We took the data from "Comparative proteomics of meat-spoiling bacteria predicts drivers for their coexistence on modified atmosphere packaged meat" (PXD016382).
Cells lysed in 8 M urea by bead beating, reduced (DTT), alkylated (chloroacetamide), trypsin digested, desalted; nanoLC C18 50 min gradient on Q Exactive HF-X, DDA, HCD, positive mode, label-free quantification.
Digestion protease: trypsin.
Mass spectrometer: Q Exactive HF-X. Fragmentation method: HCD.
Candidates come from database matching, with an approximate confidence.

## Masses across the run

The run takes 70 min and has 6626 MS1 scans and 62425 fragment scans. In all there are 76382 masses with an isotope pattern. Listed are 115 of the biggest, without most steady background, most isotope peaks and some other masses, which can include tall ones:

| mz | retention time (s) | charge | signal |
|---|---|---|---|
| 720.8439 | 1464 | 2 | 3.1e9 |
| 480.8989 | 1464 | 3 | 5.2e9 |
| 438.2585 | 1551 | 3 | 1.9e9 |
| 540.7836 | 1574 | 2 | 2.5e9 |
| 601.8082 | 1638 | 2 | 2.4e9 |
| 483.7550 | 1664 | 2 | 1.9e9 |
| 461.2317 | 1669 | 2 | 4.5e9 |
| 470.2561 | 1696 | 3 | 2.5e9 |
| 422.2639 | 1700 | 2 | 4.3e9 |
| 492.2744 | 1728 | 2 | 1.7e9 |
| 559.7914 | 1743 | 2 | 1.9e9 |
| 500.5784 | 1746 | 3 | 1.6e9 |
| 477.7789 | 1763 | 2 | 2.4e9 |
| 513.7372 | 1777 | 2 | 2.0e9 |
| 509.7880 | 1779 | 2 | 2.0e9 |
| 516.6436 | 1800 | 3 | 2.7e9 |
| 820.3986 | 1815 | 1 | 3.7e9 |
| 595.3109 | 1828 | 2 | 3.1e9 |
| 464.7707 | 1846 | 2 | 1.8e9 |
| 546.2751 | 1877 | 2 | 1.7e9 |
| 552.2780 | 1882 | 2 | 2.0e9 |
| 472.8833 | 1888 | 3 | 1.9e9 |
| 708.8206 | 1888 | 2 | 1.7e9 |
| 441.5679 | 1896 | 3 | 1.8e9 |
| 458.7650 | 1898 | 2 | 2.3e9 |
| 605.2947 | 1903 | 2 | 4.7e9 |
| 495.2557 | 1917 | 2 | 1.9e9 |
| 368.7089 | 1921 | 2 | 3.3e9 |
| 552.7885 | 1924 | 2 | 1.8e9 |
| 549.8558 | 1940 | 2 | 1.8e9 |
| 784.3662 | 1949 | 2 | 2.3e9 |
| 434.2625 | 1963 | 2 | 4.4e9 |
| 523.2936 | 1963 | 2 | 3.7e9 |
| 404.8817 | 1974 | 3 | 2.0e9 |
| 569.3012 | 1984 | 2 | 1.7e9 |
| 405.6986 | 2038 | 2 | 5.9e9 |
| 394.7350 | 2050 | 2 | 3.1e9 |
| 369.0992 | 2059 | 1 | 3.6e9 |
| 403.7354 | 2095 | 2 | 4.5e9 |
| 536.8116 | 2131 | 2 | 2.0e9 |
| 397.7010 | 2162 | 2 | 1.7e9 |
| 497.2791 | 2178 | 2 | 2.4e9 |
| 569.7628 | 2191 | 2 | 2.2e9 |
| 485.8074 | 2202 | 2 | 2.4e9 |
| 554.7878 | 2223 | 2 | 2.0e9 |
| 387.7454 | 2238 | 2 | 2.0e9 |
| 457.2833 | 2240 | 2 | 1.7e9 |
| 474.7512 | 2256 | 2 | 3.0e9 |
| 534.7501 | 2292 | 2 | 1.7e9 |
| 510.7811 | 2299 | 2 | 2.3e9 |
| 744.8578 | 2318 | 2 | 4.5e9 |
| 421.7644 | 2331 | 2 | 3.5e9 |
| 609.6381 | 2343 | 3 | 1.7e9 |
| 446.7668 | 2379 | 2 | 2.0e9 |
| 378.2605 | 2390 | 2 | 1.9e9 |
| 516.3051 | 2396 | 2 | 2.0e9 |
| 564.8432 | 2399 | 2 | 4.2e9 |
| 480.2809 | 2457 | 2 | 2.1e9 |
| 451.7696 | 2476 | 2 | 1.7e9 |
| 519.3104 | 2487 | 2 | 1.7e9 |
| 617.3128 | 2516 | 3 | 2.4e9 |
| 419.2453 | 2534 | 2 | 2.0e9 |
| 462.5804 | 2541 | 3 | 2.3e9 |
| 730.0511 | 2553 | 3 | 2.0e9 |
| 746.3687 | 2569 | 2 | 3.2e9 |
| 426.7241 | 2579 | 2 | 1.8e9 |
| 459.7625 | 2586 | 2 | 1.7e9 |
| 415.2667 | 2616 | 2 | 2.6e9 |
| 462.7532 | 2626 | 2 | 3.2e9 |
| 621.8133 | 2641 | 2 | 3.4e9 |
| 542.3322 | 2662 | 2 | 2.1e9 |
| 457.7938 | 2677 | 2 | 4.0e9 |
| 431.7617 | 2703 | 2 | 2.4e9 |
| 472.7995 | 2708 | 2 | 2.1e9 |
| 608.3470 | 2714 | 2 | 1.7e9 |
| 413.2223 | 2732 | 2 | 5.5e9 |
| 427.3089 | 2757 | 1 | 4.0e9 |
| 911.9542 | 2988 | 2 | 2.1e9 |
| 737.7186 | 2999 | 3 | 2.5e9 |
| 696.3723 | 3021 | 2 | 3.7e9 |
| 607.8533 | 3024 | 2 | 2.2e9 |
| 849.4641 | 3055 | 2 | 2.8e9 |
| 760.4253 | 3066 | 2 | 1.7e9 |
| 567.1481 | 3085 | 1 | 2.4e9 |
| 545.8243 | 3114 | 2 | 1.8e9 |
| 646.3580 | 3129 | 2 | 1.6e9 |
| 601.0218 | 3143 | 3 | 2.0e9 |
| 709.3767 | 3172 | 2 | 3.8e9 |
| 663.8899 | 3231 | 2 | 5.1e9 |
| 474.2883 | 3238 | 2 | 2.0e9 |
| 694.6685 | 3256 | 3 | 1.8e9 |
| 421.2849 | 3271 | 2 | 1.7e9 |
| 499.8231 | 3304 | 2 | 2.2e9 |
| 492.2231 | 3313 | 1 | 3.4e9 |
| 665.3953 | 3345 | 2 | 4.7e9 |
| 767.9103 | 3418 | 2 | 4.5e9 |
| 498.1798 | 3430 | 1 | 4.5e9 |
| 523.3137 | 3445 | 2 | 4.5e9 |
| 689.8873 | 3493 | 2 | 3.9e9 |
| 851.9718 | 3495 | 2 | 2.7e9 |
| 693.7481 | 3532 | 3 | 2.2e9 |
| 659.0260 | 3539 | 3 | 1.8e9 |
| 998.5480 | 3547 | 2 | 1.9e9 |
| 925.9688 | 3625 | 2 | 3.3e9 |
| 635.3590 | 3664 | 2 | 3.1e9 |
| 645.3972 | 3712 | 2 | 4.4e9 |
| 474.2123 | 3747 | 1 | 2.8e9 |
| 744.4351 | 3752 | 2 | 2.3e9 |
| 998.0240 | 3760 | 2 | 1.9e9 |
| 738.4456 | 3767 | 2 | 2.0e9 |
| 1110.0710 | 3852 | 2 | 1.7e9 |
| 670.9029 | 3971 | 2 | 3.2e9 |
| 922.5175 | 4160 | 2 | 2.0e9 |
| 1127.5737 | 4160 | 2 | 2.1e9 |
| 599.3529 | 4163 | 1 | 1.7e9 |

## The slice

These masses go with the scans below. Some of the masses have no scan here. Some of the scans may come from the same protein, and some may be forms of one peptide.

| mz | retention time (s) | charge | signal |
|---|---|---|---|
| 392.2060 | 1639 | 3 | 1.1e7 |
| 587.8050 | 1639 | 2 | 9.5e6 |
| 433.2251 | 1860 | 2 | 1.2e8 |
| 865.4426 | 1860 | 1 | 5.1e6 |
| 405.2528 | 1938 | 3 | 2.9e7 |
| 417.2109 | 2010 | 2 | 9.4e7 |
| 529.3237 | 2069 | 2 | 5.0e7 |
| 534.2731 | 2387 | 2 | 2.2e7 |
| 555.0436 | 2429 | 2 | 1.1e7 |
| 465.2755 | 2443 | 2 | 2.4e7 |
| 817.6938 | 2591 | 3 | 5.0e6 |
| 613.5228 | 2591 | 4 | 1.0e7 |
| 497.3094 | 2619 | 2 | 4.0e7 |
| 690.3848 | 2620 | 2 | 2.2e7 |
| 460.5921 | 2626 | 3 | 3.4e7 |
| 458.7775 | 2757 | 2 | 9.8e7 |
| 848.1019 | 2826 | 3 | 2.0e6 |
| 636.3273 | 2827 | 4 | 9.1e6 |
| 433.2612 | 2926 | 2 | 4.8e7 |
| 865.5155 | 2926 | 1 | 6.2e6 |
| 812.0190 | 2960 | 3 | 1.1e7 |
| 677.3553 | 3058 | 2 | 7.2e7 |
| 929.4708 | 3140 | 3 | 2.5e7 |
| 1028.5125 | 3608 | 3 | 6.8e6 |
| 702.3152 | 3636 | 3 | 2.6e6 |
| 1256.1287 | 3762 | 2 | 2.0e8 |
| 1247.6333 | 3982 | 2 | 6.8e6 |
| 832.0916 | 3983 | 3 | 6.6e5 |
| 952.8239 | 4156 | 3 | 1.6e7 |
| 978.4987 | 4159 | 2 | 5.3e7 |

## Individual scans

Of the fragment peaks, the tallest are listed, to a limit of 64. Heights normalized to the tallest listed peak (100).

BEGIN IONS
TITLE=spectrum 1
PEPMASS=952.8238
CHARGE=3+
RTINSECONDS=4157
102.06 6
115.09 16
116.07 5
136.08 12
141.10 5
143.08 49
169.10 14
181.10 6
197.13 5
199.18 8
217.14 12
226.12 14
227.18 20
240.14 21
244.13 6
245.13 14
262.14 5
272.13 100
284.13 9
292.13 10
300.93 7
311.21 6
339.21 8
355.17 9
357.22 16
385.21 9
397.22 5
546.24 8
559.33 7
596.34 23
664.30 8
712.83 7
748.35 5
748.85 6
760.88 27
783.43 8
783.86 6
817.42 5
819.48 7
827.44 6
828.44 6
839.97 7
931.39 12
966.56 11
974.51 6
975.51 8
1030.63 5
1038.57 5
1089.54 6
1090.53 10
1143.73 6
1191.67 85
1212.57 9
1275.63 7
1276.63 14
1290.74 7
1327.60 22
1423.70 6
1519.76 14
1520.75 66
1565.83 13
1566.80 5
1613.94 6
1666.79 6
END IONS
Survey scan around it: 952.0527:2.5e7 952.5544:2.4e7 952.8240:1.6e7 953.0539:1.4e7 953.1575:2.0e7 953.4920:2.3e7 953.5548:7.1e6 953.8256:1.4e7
Interpreted peaks: 559.33 [y5], 819.48 [y7], 966.56 [y8], 1191.67 [y10], 596.34 [y10^2+], 1290.74 [y11], 931.39 [b7], 1212.57 [b10], 1327.60 [b11], 664.30 [b11^2+], 712.83 [b12^2+], 748.35 [b13^2+], 783.86 [b14^2+], 240.14 [internal PAA], 284.13 [internal ADP], 339.21 [internal PAAV], 355.17 [internal ADPA], 385.21 [internal AEIA], 102.06 [imm. E], 748.85 [b13^2+ M+1]
Possible sequences: {"FVWHMDDPLADPAAVPQFFLAEIAR": 0.90}

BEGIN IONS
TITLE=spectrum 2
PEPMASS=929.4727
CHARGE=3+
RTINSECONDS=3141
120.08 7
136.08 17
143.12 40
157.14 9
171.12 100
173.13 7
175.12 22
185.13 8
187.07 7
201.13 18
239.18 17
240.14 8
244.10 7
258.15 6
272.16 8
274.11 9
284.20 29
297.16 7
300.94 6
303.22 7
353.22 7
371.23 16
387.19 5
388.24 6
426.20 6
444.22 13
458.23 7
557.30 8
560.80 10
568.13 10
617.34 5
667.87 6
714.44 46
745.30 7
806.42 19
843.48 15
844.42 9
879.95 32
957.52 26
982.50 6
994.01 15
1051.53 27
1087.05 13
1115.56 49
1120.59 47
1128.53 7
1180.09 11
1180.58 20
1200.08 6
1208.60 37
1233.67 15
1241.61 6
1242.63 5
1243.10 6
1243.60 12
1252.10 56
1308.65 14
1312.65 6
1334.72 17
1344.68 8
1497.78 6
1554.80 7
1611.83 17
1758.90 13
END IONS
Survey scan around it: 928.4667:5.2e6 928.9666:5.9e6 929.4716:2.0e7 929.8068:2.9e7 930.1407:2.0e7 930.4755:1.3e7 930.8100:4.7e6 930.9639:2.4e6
Interpreted peaks: 175.12 [y1], 303.22 [y2], 714.44 [y6], 843.48 [y7], 957.52 [y8], 1120.59 [y9], 560.80 [y9^2+], 1233.67 [y10], 617.34 [y10^2+], 1334.72 [y11], 667.87 [y11^2+], 1497.78 [y12], 1554.80 [y13], 1611.83 [y14], 806.42 [y14^2+], 1758.90 [y15], 879.95 [y15^2+], 994.01 [y17^2+], 1051.53 [y18^2+], 1087.05 [y19^2+], 1115.56 [y20^2+], 1180.09 [y21^2+], 1208.60 [y22^2+], 1252.10 [y23^2+], 1308.65 [y24^2+], 171.12 [b2], 284.20 [b3], 371.23 [b4], 557.30 [b6], 1200.08 [y22-NH3^2+], 1243.10 [y23-H2O^2+], 1243.60 [y23-NH3^2+], 353.22 [b4-H2O], 143.12 [a2], 157.14 [internal AL-CO], 173.13 [internal LS-CO], 185.13 [internal AL], 187.07 [internal GE], 201.13 [internal LS], 240.14 [internal LSG-H2O], 244.10 [internal NE], 258.15 [internal LSG], 272.16 [internal ALS], 274.11 [internal SGE], 387.19 [internal LSGE], 120.08 [imm. F], 136.08 [imm. Y]
Possible sequences: {"VALSGEGADEVFGGYTIYNEPNSLKR": 0.99}

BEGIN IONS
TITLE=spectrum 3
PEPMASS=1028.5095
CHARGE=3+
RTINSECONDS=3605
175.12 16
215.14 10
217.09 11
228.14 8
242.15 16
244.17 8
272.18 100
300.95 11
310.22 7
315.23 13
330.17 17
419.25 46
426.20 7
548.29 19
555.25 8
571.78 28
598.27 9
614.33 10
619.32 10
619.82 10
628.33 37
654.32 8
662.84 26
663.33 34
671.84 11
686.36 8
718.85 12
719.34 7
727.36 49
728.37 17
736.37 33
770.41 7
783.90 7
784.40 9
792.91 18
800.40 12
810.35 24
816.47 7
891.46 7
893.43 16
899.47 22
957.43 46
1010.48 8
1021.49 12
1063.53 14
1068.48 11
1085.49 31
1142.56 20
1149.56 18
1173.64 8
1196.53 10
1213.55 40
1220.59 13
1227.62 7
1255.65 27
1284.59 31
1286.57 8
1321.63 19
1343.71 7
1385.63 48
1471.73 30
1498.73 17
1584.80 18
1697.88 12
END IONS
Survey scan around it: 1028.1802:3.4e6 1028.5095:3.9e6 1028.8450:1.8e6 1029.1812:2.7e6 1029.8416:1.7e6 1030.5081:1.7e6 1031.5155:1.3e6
Interpreted peaks: 175.12 [y1], 272.18 [y2], 419.25 [y3], 548.29 [y4], 810.35 [y6], 957.43 [y7], 1085.49 [y8], 1213.55 [y9], 1284.59 [y10], 1385.63 [y11], 1498.73 [y12], 686.36 [b6], 800.40 [b7], 899.47 [b8], 1142.56 [b10], 571.78 [b10^2+], 1255.65 [b11], 628.33 [b11^2+], 671.84 [b12^2+], 1471.73 [b13], 736.37 [b13^2+], 1584.80 [b14], 792.91 [b14^2+], 1697.88 [b15], 893.43 [y7-CH4SO], 1021.49 [y8-CH4SO], 1149.56 [y9-CH4SO], 1196.53 [y9-NH3], 598.27 [y9-H2O^2+], 1220.59 [y10-CH4SO], 1321.63 [y11-CH4SO], 555.25 [b5-H2O], 619.32 [b11-H2O^2+], 619.82 [b11-NH3^2+], 662.84 [b12-H2O^2+], 663.33 [b12-NH3^2+], 727.36 [b13-H2O^2+], 783.90 [b14-H2O^2+], 784.40 [b14-NH3^2+], 891.46 [b16-NH3^2+], 215.14 [internal IT], 217.09 [internal SE], 228.14 [internal LN], 330.17 [internal ISE]
Possible sequences: {"ETADRLNVENISEIITAQQFM[+15.9949]DEFPR with an M+1 precursor": 0.99}

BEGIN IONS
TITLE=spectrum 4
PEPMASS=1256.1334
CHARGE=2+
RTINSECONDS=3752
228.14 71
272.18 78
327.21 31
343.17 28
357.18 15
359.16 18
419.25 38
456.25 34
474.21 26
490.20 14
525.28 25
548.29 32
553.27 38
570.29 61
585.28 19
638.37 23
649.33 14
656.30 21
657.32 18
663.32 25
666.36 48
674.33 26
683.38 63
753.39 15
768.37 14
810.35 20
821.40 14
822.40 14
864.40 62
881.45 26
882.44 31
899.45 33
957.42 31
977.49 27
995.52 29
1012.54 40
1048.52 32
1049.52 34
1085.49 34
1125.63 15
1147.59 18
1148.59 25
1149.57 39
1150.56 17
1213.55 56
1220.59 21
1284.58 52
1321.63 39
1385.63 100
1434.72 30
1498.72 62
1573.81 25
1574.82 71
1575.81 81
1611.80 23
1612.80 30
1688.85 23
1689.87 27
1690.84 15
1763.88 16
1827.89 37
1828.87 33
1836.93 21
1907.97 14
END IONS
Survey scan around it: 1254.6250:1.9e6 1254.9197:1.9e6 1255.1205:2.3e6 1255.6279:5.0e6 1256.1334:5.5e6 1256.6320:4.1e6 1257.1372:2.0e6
Interpreted peaks: 272.18 [y2], 419.25 [y3], 548.29 [y4], 663.32 [y5], 810.35 [y6], 957.42 [y7], 1085.49 [y8], 1213.55 [y9], 1284.58 [y10], 1385.63 [y11], 1498.72 [y12], 1611.80 [y13], 1827.89 [y15], 228.14 [b2], 327.21 [b3], 456.25 [b4], 570.29 [b5], 683.38 [b6], 899.45 [b8], 1012.54 [b9], 1125.63 [b10], 1220.59 [y10-CH4SO], 1321.63 [y11-CH4SO], 1434.72 [y12-CH4SO], 1763.88 [y15-CH4SO], 553.27 [b5-NH3], 666.36 [b6-NH3], 753.39 [b7-NH3], 881.45 [b8-H2O], 882.44 [b8-NH3], 995.52 [b9-NH3], 343.17 [internal NVE], 357.18 [internal ENI], 1612.80 [y13 M+1]
Possible sequences: {"LNVENISEIITAQQFM[+15.9949]DEFPR with an M+1 precursor": 0.99}

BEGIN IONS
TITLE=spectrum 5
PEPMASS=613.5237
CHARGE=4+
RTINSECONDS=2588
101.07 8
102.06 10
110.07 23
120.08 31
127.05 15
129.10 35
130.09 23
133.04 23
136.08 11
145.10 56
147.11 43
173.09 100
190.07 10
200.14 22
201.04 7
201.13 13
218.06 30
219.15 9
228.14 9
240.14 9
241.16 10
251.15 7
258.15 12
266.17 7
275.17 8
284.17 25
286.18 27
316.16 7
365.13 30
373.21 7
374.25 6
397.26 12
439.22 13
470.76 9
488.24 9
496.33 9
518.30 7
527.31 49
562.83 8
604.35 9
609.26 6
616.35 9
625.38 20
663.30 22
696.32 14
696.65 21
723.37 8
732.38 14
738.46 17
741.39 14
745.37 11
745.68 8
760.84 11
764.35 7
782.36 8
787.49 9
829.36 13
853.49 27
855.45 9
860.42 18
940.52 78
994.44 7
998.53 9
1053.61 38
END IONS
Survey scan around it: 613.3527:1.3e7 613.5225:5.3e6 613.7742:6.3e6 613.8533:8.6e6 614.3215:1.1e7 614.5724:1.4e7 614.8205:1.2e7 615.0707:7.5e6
Interpreted peaks: 147.11 [y1], 439.22 [y3], 782.36 [y6], 760.84 [y13^2+], 829.36 [y14^2+], 994.44 [y17^2+], 663.30 [y17^3+], 696.32 [y18^3+], 764.35 [y20^3+], 218.06 [b2], 365.13 [b3], 129.10 [y1-H2O], 130.09 [y1-NH3], 258.15 [y2-H2O], 133.04 [a1], 190.07 [a2], 316.16 [internal SDL], 102.06 [imm. E], 110.07 [imm. H], 120.08 [imm. F], 136.08 [imm. Y], 696.65 [y18^3+ M+1]
Possible sequences: {"C[+57.0215]GFVGC[+57.0215]IHGSDLNDHDLDYEK": 0.90}
Likely co-fragmented peptide: TALSDIEVIHK [z=2] - 173.09 [b2], 284.17 [y2], 286.18 [b3], 373.21 [b4], 397.26 [y3], 488.24 [b5], 496.33 [y4], 625.38 [y5], 738.46 [y6], 853.49 [y7], 940.52 [y8], 1053.61 [y9]

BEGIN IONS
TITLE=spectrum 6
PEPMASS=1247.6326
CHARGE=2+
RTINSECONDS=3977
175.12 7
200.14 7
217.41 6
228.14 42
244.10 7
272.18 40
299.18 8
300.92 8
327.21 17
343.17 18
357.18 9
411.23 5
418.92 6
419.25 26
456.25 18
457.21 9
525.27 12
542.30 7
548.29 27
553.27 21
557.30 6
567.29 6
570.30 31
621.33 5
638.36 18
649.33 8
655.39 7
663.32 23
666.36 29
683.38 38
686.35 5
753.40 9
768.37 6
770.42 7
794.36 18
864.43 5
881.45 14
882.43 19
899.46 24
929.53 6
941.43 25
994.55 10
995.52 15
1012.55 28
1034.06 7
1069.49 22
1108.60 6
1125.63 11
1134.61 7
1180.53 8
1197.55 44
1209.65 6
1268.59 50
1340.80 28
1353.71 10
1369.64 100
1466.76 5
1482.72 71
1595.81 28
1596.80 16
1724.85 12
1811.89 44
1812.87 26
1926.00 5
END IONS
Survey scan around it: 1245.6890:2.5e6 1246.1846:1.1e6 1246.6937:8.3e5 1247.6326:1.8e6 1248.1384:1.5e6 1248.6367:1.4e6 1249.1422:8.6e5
Interpreted peaks: 175.12 [y1], 272.18 [y2], 419.25 [y3], 548.29 [y4], 663.32 [y5], 794.36 [y6], 941.43 [y7], 1069.49 [y8], 1197.55 [y9], 1268.59 [y10], 1369.64 [y11], 1482.72 [y12], 1595.81 [y13], 1724.85 [y14], 1811.89 [y15], 228.14 [b2], 327.21 [b3], 456.25 [b4], 570.30 [b5], 683.38 [b6], 770.42 [b7], 899.46 [b8], 1012.55 [b9], 1125.63 [b10], 1180.53 [y9-NH3], 553.27 [b5-NH3], 666.36 [b6-NH3], 753.40 [b7-NH3], 881.45 [b8-H2O], 882.43 [b8-NH3], 995.52 [b9-NH3], 1108.60 [b10-NH3], 1209.65 [b11-NH3], 200.14 [a2], 542.30 [a5], 655.39 [a6], 244.10 [internal EN], 343.17 [internal NVE], 357.18 [internal ENI], 457.21 [internal NVEN]
Possible sequences: {"LNVENISEIITAQQFMDEFPR": 0.99}

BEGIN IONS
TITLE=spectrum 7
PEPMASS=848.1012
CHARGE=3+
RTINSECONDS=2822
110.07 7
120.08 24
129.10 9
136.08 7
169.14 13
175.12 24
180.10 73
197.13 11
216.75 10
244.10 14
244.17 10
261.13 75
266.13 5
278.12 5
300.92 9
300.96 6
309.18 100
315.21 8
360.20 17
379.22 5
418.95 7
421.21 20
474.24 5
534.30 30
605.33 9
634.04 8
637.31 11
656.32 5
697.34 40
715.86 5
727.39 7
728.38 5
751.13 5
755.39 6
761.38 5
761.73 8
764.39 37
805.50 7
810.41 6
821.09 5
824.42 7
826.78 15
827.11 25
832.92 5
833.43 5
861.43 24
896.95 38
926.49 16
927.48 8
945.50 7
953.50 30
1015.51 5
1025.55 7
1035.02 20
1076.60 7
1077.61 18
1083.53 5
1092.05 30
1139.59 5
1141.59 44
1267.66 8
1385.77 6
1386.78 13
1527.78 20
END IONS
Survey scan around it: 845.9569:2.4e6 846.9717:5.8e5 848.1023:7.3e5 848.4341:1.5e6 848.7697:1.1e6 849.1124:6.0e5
Interpreted peaks: 175.12 [y1], 697.34 [y5], 926.49 [y7], 1025.55 [y8], 1139.59 [y9], 1267.66 [y10], 715.86 [y11^2+], 1527.78 [y12], 764.39 [y12^2+], 832.92 [y13^2+], 861.43 [y14^2+], 896.95 [y15^2+], 953.50 [y16^2+], 1035.02 [y17^2+], 1092.05 [y18^2+], 1141.59 [y19^2+], 810.41 [y20^3+], 261.13 [b2], 360.20 [b3], 474.24 [b4], 637.31 [b5], 1015.51 [b9], 755.39 [y12-H2O^2+], 824.42 [y13-NH3^2+], 1083.53 [y18-NH3^2+], 197.13 [b2-CH4SO], 266.13 [internal AGH], 379.22 [internal LAGH], 110.07 [imm. H], 120.08 [imm. F], 136.08 [imm. Y]
Possible sequences: {"LM[+15.9949]VNYLAGHPYQNVTKPFYDR": 0.99}

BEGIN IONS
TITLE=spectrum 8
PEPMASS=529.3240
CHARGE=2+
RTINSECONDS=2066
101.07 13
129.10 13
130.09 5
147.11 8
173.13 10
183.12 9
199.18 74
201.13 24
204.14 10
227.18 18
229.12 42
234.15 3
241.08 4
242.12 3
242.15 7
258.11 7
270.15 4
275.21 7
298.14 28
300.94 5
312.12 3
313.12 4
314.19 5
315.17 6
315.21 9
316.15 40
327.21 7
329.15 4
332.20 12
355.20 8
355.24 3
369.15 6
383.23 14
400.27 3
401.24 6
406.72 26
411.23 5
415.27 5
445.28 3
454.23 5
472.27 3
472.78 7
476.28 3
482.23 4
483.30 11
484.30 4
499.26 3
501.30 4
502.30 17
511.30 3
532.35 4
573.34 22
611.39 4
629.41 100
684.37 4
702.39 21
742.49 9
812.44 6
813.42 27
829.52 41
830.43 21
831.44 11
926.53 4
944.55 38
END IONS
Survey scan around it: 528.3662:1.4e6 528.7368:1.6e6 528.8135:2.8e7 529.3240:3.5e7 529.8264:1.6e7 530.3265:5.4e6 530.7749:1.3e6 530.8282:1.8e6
Interpreted peaks: 147.11 [y1], 275.21 [y2], 532.35 [y5], 629.41 [y6], 315.21 [y6^2+], 742.49 [y7], 829.52 [y8], 415.27 [y8^2+], 944.55 [y9], 472.78 [y9^2+], 229.12 [b2], 316.15 [b3], 129.10 [y1-H2O], 130.09 [y1-NH3], 611.39 [y6-H2O], 298.14 [b3-H2O], 411.23 [b4-H2O], 201.13 [a2], 242.12 [internal PSG], 483.30 [internal PSGLK]
Possible sequences: {"IDSLPSGLKK": 0.99}
Likely co-fragmented peptide: LIQEAGLQGK [z=2] - 204.14 [y2], 227.18 [b2], 332.20 [y3], 355.24 [b3], 502.30 [y5], 573.34 [y6], 702.39 [y7]

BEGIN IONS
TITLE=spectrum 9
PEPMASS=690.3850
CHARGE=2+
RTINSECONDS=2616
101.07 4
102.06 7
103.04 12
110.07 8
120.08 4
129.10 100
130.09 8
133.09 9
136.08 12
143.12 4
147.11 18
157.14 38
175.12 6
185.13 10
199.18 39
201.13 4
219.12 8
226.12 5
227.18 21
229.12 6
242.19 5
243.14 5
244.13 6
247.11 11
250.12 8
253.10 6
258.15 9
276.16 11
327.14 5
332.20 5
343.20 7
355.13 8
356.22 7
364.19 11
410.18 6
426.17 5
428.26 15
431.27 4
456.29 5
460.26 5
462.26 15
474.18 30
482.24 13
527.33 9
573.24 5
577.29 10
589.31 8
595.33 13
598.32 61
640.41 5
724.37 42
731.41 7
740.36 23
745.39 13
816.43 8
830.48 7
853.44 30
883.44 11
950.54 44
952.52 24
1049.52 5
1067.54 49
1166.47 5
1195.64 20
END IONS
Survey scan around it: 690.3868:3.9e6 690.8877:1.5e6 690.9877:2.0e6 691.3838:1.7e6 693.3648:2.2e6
Interpreted peaks: 147.11 [y1], 276.16 [y2], 462.26 [y4], 577.29 [y5], 740.36 [y6], 853.44 [y7], 952.52 [y8], 1067.54 [y9], 1195.64 [y10], 598.32 [y10^2+], 185.13 [b2], 428.26 [b4], 527.33 [b5], 640.41 [b6], 129.10 [y1-H2O], 130.09 [y1-NH3], 258.15 [y2-H2O], 157.14 [a2], 201.13 [internal VE-CO], 229.12 [internal VE], 242.19 [internal IK], 244.13 [internal KD], 343.20 [internal KDV], 102.06 [imm. E], 136.08 [imm. Y]
Possible sequences: {"AIKDVLYDSVEK": 0.99}
Likely co-fragmented peptide: RPNTDELGLEQAGVEVGER [z=3] - 175.12 [y1], 460.26 [y4], 589.31 [y5], 745.39 [y7], 816.43 [y8], 883.44 [b8]

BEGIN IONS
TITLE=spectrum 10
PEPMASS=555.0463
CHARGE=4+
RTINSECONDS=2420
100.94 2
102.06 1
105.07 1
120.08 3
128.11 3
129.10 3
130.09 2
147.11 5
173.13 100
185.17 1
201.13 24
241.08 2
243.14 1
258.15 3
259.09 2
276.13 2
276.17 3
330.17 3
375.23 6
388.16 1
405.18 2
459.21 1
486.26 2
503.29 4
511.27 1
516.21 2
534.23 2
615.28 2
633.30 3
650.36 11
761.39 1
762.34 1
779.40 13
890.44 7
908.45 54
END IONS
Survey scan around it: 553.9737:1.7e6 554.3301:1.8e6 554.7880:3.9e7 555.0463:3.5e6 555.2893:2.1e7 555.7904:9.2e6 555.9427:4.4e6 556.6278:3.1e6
Interpreted peaks: nothing assigned
Possible sequences: unidentified

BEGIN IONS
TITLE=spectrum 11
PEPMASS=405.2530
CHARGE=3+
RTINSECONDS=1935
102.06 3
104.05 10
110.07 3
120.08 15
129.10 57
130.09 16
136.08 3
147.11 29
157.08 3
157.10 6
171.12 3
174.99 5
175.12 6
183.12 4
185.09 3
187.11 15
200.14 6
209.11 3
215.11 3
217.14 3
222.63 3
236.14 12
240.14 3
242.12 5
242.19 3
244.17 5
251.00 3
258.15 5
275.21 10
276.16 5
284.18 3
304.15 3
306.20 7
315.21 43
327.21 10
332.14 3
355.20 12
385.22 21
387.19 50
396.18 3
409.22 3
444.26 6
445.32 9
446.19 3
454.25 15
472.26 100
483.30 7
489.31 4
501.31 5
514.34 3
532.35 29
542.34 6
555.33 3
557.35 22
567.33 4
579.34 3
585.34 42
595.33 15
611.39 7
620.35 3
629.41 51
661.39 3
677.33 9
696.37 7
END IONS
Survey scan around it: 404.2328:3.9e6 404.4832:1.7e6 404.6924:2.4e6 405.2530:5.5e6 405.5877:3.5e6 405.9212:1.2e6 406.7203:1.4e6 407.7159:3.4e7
Relative to scan 8, the neutral mass is about 156.10 Da heavier. Shared peaks include scan 8's y1, y2, y5, y6 and y6^2+. Shifted by that mass: that scan's b2 to 385.22 (b3 here), b3 to 472.26 (b4 here).
Interpreted peaks: 147.11 [y1], 275.21 [y2], 445.32 [y4], 532.35 [y5], 629.41 [y6], 315.21 [y6^2+], 385.22 [b3], 472.26 [b4], 585.34 [b5], 129.10 [y1-H2O], 130.09 [y1-NH3], 514.34 [y5-H2O], 611.39 [y6-H2O], 306.20 [y6-H2O^2+], 454.25 [b4-H2O], 567.33 [b5-H2O], 444.26 [a4], 557.35 [a5], 157.10 [internal PS-CO], 171.12 [internal GL], 185.09 [internal PS], 240.14 [internal SGL-H2O], 242.12 [internal PSG], 242.19 [internal LK], 258.15 [internal SGL], 355.20 [internal LPSG], 483.30 [internal PSGLK]
Possible sequences: {"RIDSLPSGLKK": 0.99}

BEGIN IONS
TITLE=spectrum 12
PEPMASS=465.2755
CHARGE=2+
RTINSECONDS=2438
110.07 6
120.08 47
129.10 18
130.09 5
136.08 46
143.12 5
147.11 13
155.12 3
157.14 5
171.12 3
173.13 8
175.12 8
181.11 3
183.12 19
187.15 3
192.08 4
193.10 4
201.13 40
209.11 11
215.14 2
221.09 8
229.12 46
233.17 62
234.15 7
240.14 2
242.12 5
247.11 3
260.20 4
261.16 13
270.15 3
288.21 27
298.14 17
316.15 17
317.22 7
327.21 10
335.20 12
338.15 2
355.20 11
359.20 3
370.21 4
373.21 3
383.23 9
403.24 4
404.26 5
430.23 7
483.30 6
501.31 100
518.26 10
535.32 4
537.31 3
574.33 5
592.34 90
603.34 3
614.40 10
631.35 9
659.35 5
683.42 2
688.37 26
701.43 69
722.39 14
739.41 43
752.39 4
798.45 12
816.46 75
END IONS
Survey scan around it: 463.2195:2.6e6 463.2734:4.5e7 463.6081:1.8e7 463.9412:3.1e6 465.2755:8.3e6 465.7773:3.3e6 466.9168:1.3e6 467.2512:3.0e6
Against scan 8, this peptide measures about 128.10 Da lighter. Shared peaks include that scan's b2, b3 and y1. Shifted by that mass: scan 8's y5 to 404.26 (y4 here), y6 to 501.31 (y5 here), y7 to 614.40 (y6 here), y8 to 701.43 (y7 here), y9 to 816.46 (y8 here).
Interpreted peaks: 147.11 [y1], 260.20 [y2], 317.22 [y3], 404.26 [y4], 501.31 [y5], 614.40 [y6], 701.43 [y7], 816.46 [y8], 229.12 [b2], 316.15 [b3], 129.10 [y1-H2O], 130.09 [y1-NH3], 483.30 [y5-H2O], 683.42 [y7-H2O], 798.45 [y8-H2O], 298.14 [b3-H2O], 201.13 [a2], 143.12 [internal GL-CO], 171.12 [internal GL], 242.12 [internal PSG], 355.20 [internal LPSG]
Possible sequences: {"IDSLPSGLK": 0.99}

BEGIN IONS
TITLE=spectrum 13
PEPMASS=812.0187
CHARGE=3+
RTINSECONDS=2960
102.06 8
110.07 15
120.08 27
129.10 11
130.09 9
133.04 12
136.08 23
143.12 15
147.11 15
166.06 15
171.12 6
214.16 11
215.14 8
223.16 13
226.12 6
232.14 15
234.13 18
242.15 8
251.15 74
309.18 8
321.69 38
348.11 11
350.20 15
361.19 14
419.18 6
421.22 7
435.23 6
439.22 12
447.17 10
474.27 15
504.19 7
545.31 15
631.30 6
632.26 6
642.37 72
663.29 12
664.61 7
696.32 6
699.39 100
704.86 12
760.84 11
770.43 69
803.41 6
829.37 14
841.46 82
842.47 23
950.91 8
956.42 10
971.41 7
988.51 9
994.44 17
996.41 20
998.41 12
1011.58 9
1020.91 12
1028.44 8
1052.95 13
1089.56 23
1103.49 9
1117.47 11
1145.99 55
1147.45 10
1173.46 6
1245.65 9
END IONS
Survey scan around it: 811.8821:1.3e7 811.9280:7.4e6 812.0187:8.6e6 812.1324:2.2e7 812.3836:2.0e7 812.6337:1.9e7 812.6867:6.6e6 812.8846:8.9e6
Interpreted peaks: 147.11 [y1], 439.22 [y3], 631.30 [y10^2+], 760.84 [y13^2+], 829.37 [y14^2+], 994.44 [y17^2+], 696.32 [y18^3+], 348.11 [b3], 447.17 [b4], 504.19 [b5], 1173.46 [b11], 998.41 [b18^2+], 129.10 [y1-H2O], 130.09 [y1-NH3], 421.22 [y3-H2O], 419.18 [a4], 102.06 [imm. E], 110.07 [imm. H], 120.08 [imm. F], 133.04 [imm. C(cam)], 136.08 [imm. Y]
Possible sequences: {"C[+39.9949]GFVGC[+57.0215]IHGSDLNDHDLDYEK": 0.40}

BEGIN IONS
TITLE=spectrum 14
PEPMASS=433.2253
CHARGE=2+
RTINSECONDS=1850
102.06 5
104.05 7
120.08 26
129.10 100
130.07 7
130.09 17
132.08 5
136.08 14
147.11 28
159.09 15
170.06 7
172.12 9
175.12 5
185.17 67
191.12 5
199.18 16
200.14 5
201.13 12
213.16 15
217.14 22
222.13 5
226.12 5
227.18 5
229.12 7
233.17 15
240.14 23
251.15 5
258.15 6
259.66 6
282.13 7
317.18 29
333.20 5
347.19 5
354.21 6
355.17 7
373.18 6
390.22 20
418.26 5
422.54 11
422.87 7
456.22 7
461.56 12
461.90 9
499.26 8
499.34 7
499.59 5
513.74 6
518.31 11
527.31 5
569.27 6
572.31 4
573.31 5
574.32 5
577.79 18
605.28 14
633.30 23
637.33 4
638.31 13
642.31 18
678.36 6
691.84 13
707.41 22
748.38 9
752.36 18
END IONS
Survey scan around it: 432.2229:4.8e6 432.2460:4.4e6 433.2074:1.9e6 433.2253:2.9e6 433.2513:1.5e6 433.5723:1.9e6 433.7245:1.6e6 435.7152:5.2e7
Interpreted peaks: 147.11 [y1], 347.19 [y3], 605.28 [y5], 752.36 [y6], 130.09 [y1-NH3], 258.15 [y2-H2O], 233.17 [a2], 120.08 [imm. F]
Possible sequences: {"IFEEAEK": 0.95}

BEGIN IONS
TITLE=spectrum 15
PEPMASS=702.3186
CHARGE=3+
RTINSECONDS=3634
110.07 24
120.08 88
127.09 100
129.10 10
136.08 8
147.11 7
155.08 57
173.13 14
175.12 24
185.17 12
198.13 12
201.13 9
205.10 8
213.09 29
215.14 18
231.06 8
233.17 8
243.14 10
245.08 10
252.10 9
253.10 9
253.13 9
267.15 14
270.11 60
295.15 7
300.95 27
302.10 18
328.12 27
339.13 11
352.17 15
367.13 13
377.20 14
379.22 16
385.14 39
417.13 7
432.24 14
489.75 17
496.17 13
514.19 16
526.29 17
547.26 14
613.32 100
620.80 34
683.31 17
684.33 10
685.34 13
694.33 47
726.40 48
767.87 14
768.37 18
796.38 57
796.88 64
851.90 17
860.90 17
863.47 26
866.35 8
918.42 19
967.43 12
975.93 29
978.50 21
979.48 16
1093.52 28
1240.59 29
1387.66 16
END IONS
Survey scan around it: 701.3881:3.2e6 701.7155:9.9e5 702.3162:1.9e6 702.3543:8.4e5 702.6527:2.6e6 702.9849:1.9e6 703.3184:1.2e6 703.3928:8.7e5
Interpreted peaks: 175.12 [y1], 379.22 [y3], 526.29 [y4], 613.32 [y5], 726.40 [y6], 863.47 [y7], 432.24 [y7^2+], 978.50 [y8], 489.75 [y8^2+], 1093.52 [y9], 547.26 [y9^2+], 1240.59 [y10], 620.80 [y10^2+], 1387.66 [y11], 694.33 [y11^2+], 767.87 [y12^2+], 796.38 [y13^2+], 860.90 [y14^2+], 918.42 [y15^2+], 975.93 [y16^2+], 683.31 [y17^3+], 155.08 [b2], 270.11 [b3], 385.14 [b4], 514.19 [b5], 851.90 [y14-H2O^2+], 967.43 [y16-NH3^2+], 252.10 [b3-H2O], 367.13 [b4-H2O], 496.17 [b5-H2O], 127.09 [a2], 173.13 [internal IS-CO], 201.13 [internal IS], 205.10 [internal GF], 213.09 [internal PD], 231.06 [internal DD], 245.08 [internal DE], 253.10 [internal DH], 267.15 [internal FF-CO], 295.15 [internal FF], 302.10 [internal DEG], 328.12 [internal PDD], 352.17 [internal GFF], 417.13 [internal DDEG], 110.07 [imm. H], 120.08 [imm. F], 768.37 [y12^2+ M+1], 796.88 [y13^2+ M+1]
Possible sequences: {"GPDDEGFFFDDHISFGFR": 0.99}

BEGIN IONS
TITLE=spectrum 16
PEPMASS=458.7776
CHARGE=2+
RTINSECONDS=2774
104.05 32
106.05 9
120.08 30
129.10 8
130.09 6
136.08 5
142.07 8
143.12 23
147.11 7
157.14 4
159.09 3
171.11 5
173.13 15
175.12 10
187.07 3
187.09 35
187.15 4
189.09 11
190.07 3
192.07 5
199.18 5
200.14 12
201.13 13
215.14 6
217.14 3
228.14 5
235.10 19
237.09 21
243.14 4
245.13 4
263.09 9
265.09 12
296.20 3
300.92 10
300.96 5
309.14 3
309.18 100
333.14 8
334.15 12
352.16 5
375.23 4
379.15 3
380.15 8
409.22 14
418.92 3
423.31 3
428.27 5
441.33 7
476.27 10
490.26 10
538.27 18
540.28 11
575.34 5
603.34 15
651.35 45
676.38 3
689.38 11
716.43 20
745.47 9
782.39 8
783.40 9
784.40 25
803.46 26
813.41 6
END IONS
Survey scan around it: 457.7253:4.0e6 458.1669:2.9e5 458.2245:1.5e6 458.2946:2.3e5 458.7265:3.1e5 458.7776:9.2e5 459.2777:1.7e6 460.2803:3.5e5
Interpreted peaks: 147.11 [y1], 375.23 [y3], 490.26 [y4], 603.34 [y5], 716.43 [y6], 803.46 [y7], 201.13 [b2], 129.10 [y1-H2O], 130.09 [y1-NH3], 296.20 [b3-H2O], 173.13 [a2]
Possible sequences: {"LSIIDVEK": 0.99}
Likely co-fragmented peptide: MMLEFSR [z=2] - 175.12 [y1], 263.09 [b2], 409.22 [y3], 538.27 [y4], 651.35 [y5], 782.39 [y6]

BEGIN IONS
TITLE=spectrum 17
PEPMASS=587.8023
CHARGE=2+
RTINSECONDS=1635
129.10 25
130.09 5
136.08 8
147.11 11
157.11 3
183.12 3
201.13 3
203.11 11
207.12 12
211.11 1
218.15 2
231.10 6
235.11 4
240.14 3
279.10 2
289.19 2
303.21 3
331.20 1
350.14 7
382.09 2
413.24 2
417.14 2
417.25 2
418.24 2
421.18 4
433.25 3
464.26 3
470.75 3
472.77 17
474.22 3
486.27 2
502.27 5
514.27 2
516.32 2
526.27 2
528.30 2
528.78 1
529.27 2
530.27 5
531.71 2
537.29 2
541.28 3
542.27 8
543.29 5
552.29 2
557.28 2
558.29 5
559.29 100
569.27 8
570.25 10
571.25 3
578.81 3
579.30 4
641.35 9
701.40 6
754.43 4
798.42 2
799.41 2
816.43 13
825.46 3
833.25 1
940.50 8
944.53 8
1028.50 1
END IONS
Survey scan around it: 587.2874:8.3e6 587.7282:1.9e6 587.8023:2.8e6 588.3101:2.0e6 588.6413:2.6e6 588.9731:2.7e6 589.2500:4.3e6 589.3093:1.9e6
Interpreted peaks: 417.25 [y3], 754.43 [y6], 825.46 [y7], 413.24 [y7^2+], 203.11 [b2], 350.14 [b3], 421.18 [b4], 157.11 [y1-H2O]
Possible sequences: {"TTM[+15.9949]AHSLELR": 0.85}

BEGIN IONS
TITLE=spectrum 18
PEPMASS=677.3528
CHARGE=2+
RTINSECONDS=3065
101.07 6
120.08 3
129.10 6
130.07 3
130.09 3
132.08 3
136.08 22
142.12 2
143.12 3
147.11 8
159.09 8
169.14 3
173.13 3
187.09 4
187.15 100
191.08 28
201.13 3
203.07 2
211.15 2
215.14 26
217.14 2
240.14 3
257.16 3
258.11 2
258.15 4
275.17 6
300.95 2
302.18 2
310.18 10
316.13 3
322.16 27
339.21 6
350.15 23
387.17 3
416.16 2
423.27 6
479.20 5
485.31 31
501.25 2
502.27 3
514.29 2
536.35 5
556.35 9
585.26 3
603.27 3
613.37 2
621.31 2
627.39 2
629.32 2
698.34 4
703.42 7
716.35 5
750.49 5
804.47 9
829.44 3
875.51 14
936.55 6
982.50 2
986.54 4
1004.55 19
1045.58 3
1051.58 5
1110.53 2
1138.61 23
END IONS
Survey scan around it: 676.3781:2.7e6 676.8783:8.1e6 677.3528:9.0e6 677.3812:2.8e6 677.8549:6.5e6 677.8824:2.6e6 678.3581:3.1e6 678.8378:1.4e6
Interpreted peaks: 147.11 [y1], 275.17 [y2], 485.31 [y4], 556.35 [y5], 703.42 [y6], 804.47 [y7], 875.51 [y8], 1004.55 [y9], 350.15 [b2], 479.20 [b3], 129.10 [y1-H2O], 130.09 [y1-NH3], 257.16 [y2-H2O], 258.15 [y2-NH3], 986.54 [y9-H2O], 322.16 [a2], 339.21 [internal PIQ], 387.17 [internal WEA], 101.07 [imm. Q], 120.08 [imm. F], 136.08 [imm. Y], 159.09 [imm. W]
Possible sequences: {"YWEATFAPIQK": 0.99}
Likely co-fragmented peptide: TLSDGETLLIYK [z=2] - 215.14 [b2], 310.18 [y2], 423.27 [y3], 536.35 [y4], 603.27 [b6], 750.49 [y6], 936.55 [y8], 1051.58 [y9], 1138.61 [y10]

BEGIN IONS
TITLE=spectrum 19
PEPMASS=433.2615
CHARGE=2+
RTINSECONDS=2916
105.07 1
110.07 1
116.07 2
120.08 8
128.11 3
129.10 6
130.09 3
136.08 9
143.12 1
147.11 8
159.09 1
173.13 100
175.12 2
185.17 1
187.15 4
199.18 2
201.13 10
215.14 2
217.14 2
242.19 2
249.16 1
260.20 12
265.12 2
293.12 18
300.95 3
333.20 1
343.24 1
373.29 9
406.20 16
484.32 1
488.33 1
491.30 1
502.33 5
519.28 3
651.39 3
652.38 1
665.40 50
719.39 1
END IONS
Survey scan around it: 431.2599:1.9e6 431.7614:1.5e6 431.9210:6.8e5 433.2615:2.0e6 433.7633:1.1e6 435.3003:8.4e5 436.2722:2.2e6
Interpreted peaks: 147.11 [y1], 260.20 [y2], 373.29 [y3], 502.33 [y4], 665.40 [y5], 333.20 [y5^2+], 201.13 [b2], 129.10 [y1-H2O], 130.09 [y1-NH3], 242.19 [y2-H2O], 484.32 [y4-H2O], 173.13 [a2], 265.12 [internal YE-CO], 293.12 [internal YE], 406.20 [internal IYE], 136.08 [imm. Y]
Possible sequences: {"SIYEILK": 0.99}

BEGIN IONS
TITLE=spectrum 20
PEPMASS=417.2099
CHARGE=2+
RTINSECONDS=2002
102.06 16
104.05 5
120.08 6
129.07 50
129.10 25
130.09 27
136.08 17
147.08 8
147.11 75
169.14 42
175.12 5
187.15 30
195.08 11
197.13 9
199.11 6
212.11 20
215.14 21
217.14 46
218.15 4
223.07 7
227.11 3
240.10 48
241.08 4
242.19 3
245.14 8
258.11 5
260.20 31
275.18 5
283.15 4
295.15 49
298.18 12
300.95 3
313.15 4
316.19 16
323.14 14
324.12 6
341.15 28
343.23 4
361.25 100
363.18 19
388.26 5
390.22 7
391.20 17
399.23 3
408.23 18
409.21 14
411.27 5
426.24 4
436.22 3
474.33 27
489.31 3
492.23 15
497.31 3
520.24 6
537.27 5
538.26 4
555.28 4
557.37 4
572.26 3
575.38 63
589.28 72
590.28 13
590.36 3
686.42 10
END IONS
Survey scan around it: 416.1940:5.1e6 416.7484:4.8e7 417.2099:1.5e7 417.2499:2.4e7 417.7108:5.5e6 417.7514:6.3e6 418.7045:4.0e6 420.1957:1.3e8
Interpreted peaks: 175.12 [y1], 363.18 [y3], 492.23 [y4], 589.28 [y5], 295.15 [y5^2+], 245.14 [b2], 572.26 [y5-NH3], 217.14 [a2], 102.06 [imm. E], 104.05 [imm. M]
Possible sequences: {"IMPEGMR": 0.80}

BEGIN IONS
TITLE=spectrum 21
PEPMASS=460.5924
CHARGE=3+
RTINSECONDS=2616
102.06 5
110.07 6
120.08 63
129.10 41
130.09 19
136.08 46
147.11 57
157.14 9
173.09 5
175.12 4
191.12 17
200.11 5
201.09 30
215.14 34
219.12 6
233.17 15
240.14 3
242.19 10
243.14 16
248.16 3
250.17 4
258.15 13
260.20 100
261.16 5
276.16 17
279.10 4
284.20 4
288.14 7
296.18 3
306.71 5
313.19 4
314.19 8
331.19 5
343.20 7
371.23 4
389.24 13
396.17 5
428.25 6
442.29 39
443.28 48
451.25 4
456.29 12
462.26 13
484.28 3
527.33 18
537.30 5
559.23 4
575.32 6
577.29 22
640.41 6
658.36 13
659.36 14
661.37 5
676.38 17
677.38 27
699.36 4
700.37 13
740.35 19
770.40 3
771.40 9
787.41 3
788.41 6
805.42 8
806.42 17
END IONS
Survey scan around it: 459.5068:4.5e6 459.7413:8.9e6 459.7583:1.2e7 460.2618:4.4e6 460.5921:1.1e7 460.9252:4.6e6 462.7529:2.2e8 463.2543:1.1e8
The same neutral mass as scan 9, in a different charge state and at about the same time. The peaks in common include that scan's b5, b6, y1, y2, y4, y5 and y6.
Interpreted peaks: 147.11 [y1], 276.16 [y2], 462.26 [y4], 577.29 [y5], 740.35 [y6], 527.33 [b5], 640.41 [b6], 129.10 [y1-H2O], 130.09 [y1-NH3], 258.15 [y2-H2O], 157.14 [a2], 343.20 [internal KDV], 102.06 [imm. E], 136.08 [imm. Y]
Possible sequences: {"AIKDVLYDSVEK": 0.99}

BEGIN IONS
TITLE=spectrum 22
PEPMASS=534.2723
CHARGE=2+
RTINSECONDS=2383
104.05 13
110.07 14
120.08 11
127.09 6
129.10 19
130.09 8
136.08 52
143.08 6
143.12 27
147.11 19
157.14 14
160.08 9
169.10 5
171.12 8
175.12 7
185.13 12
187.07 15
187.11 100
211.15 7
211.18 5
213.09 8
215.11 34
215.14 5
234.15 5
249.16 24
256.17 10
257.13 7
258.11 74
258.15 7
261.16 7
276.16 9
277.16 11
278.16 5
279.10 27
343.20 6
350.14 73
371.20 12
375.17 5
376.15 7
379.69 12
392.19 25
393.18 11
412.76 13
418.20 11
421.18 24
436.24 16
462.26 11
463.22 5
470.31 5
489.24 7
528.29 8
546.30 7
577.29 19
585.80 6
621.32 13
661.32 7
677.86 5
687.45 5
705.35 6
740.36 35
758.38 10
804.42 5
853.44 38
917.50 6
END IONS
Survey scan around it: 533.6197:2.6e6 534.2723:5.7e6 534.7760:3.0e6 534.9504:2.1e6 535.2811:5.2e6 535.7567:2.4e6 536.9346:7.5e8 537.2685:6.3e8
Relative to scan 21, the neutral mass is about 312.23 Da lighter. The peaks in common include that scan's y1, y2, y4, y5 and y6. Moved by the same mass: scan 21's b5 to 215.11 (b2 here).
Interpreted peaks: 147.11 [y1], 276.16 [y2], 462.26 [y4], 577.29 [y5], 740.36 [y6], 853.44 [y7], 215.11 [b2], 129.10 [y1-H2O], 130.09 [y1-NH3], 258.15 [y2-H2O], 187.11 [a2], 392.19 [internal LYD], 136.08 [imm. Y]
Possible sequences: {"DVLYDSVEK": 0.99}

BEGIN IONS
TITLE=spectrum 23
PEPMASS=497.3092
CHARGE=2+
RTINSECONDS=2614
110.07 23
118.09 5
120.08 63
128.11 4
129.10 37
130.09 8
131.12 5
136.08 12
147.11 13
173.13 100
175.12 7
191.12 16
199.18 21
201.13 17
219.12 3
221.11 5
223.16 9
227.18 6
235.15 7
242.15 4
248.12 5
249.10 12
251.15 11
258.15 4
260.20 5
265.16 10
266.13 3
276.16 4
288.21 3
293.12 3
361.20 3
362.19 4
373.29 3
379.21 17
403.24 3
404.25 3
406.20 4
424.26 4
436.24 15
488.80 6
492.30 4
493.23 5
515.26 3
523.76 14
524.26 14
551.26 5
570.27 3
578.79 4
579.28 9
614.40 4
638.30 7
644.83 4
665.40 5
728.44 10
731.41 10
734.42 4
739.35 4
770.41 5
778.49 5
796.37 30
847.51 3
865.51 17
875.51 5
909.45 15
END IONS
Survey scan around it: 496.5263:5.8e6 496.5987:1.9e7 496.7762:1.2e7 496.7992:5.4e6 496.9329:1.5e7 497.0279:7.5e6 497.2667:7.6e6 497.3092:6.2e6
Against scan 19, the neutral mass is about 128.10 Da heavier. The peaks in common include that scan's y1, y2, y3 and y5.
Interpreted peaks: 147.11 [y1], 260.20 [y2], 373.29 [y3], 665.40 [y5], 778.49 [y6], 865.51 [y7], 734.42 [b6], 847.51 [b7], 424.26 [b7^2+], 129.10 [y1-H2O], 130.09 [y1-NH3], 488.80 [parent-NH3^2+], 136.08 [imm. Y]
Possible sequences: {"KSIYEILK": 0.90}
Likely co-fragmented peptide: SLIQHLGTSDFNR [z=3] - 175.12 [y1], 201.13 [b2], 436.24 [y3], 638.30 [y5], 739.35 [y6], 796.37 [y7], 909.45 [y8]

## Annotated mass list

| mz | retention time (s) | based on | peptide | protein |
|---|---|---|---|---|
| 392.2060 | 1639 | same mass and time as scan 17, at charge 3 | TTM[+15.9949]AHSLELR | a variant or close relative of asnB |
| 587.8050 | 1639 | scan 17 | TTM[+15.9949]AHSLELR | a variant or close relative of asnB |
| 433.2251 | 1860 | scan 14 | IFEEAEK | asnB |
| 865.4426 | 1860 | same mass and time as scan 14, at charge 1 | IFEEAEK | asnB |
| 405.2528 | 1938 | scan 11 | RIDSLPSGLKK | asnB |
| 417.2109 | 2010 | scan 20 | IMPEGMR (uncertain) | asnB, if the peptide is right |
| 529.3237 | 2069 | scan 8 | IDSLPSGLKK | asnB |
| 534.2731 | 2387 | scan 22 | DVLYDSVEK | asnB |
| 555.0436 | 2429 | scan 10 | no label | - |
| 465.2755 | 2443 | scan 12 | IDSLPSGLK | asnB |
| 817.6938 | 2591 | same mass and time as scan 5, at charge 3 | C[+57.0215]GFVGC[+57.0215]IHGSDLNDHDLDYEK | asnB |
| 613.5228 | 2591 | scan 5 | C[+57.0215]GFVGC[+57.0215]IHGSDLNDHDLDYEK | asnB |
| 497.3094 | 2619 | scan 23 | KSIYEILK | asnB |
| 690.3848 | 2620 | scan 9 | AIKDVLYDSVEK | asnB |
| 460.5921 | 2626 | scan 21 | AIKDVLYDSVEK | asnB |
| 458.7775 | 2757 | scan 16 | LSIIDVEK | asnB |
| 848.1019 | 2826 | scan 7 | LM[+15.9949]VNYLAGHPYQNVTKPFYDR | asnB |
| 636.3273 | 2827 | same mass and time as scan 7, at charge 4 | LM[+15.9949]VNYLAGHPYQNVTKPFYDR | asnB |
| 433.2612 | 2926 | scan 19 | SIYEILK | asnB |
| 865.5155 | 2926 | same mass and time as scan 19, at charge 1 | SIYEILK | asnB |
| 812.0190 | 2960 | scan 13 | C[+39.9949]GFVGC[+57.0215]IHGSDLNDHDLDYEK (only a guess) | asnB, if the peptide is right |
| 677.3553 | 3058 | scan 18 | YWEATFAPIQK | asnB |
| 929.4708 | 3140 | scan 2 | VALSGEGADEVFGGYTIYNEPNSLKR | asnB |
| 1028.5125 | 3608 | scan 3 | ETADRLNVENISEIITAQQFM[+15.9949]DEFPR with an M+1 precursor | asnB |
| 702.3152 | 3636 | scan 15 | GPDDEGFFFDDHISFGFR | asnB |
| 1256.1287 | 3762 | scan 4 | LNVENISEIITAQQFM[+15.9949]DEFPR with an M+1 precursor | asnB |
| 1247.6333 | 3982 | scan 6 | LNVENISEIITAQQFMDEFPR | asnB |
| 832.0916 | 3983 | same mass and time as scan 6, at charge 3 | LNVENISEIITAQQFMDEFPR | asnB |
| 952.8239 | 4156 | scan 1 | FVWHMDDPLADPAAVPQFFLAEIAR | asnB |
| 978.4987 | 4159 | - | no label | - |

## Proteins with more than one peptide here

- Scans 1, 2, 3, 4, 5, 6, 7, 8, 9, 11, 12, 14, 15, 16, 17, 18, 19, 21, 22 and 23: 18 peptides of asparagine synthase (glutamine-hydrolyzing) (asnB, A0AAW9JPU1) or of its close relatives. Scans 13 and 20 may belong here too.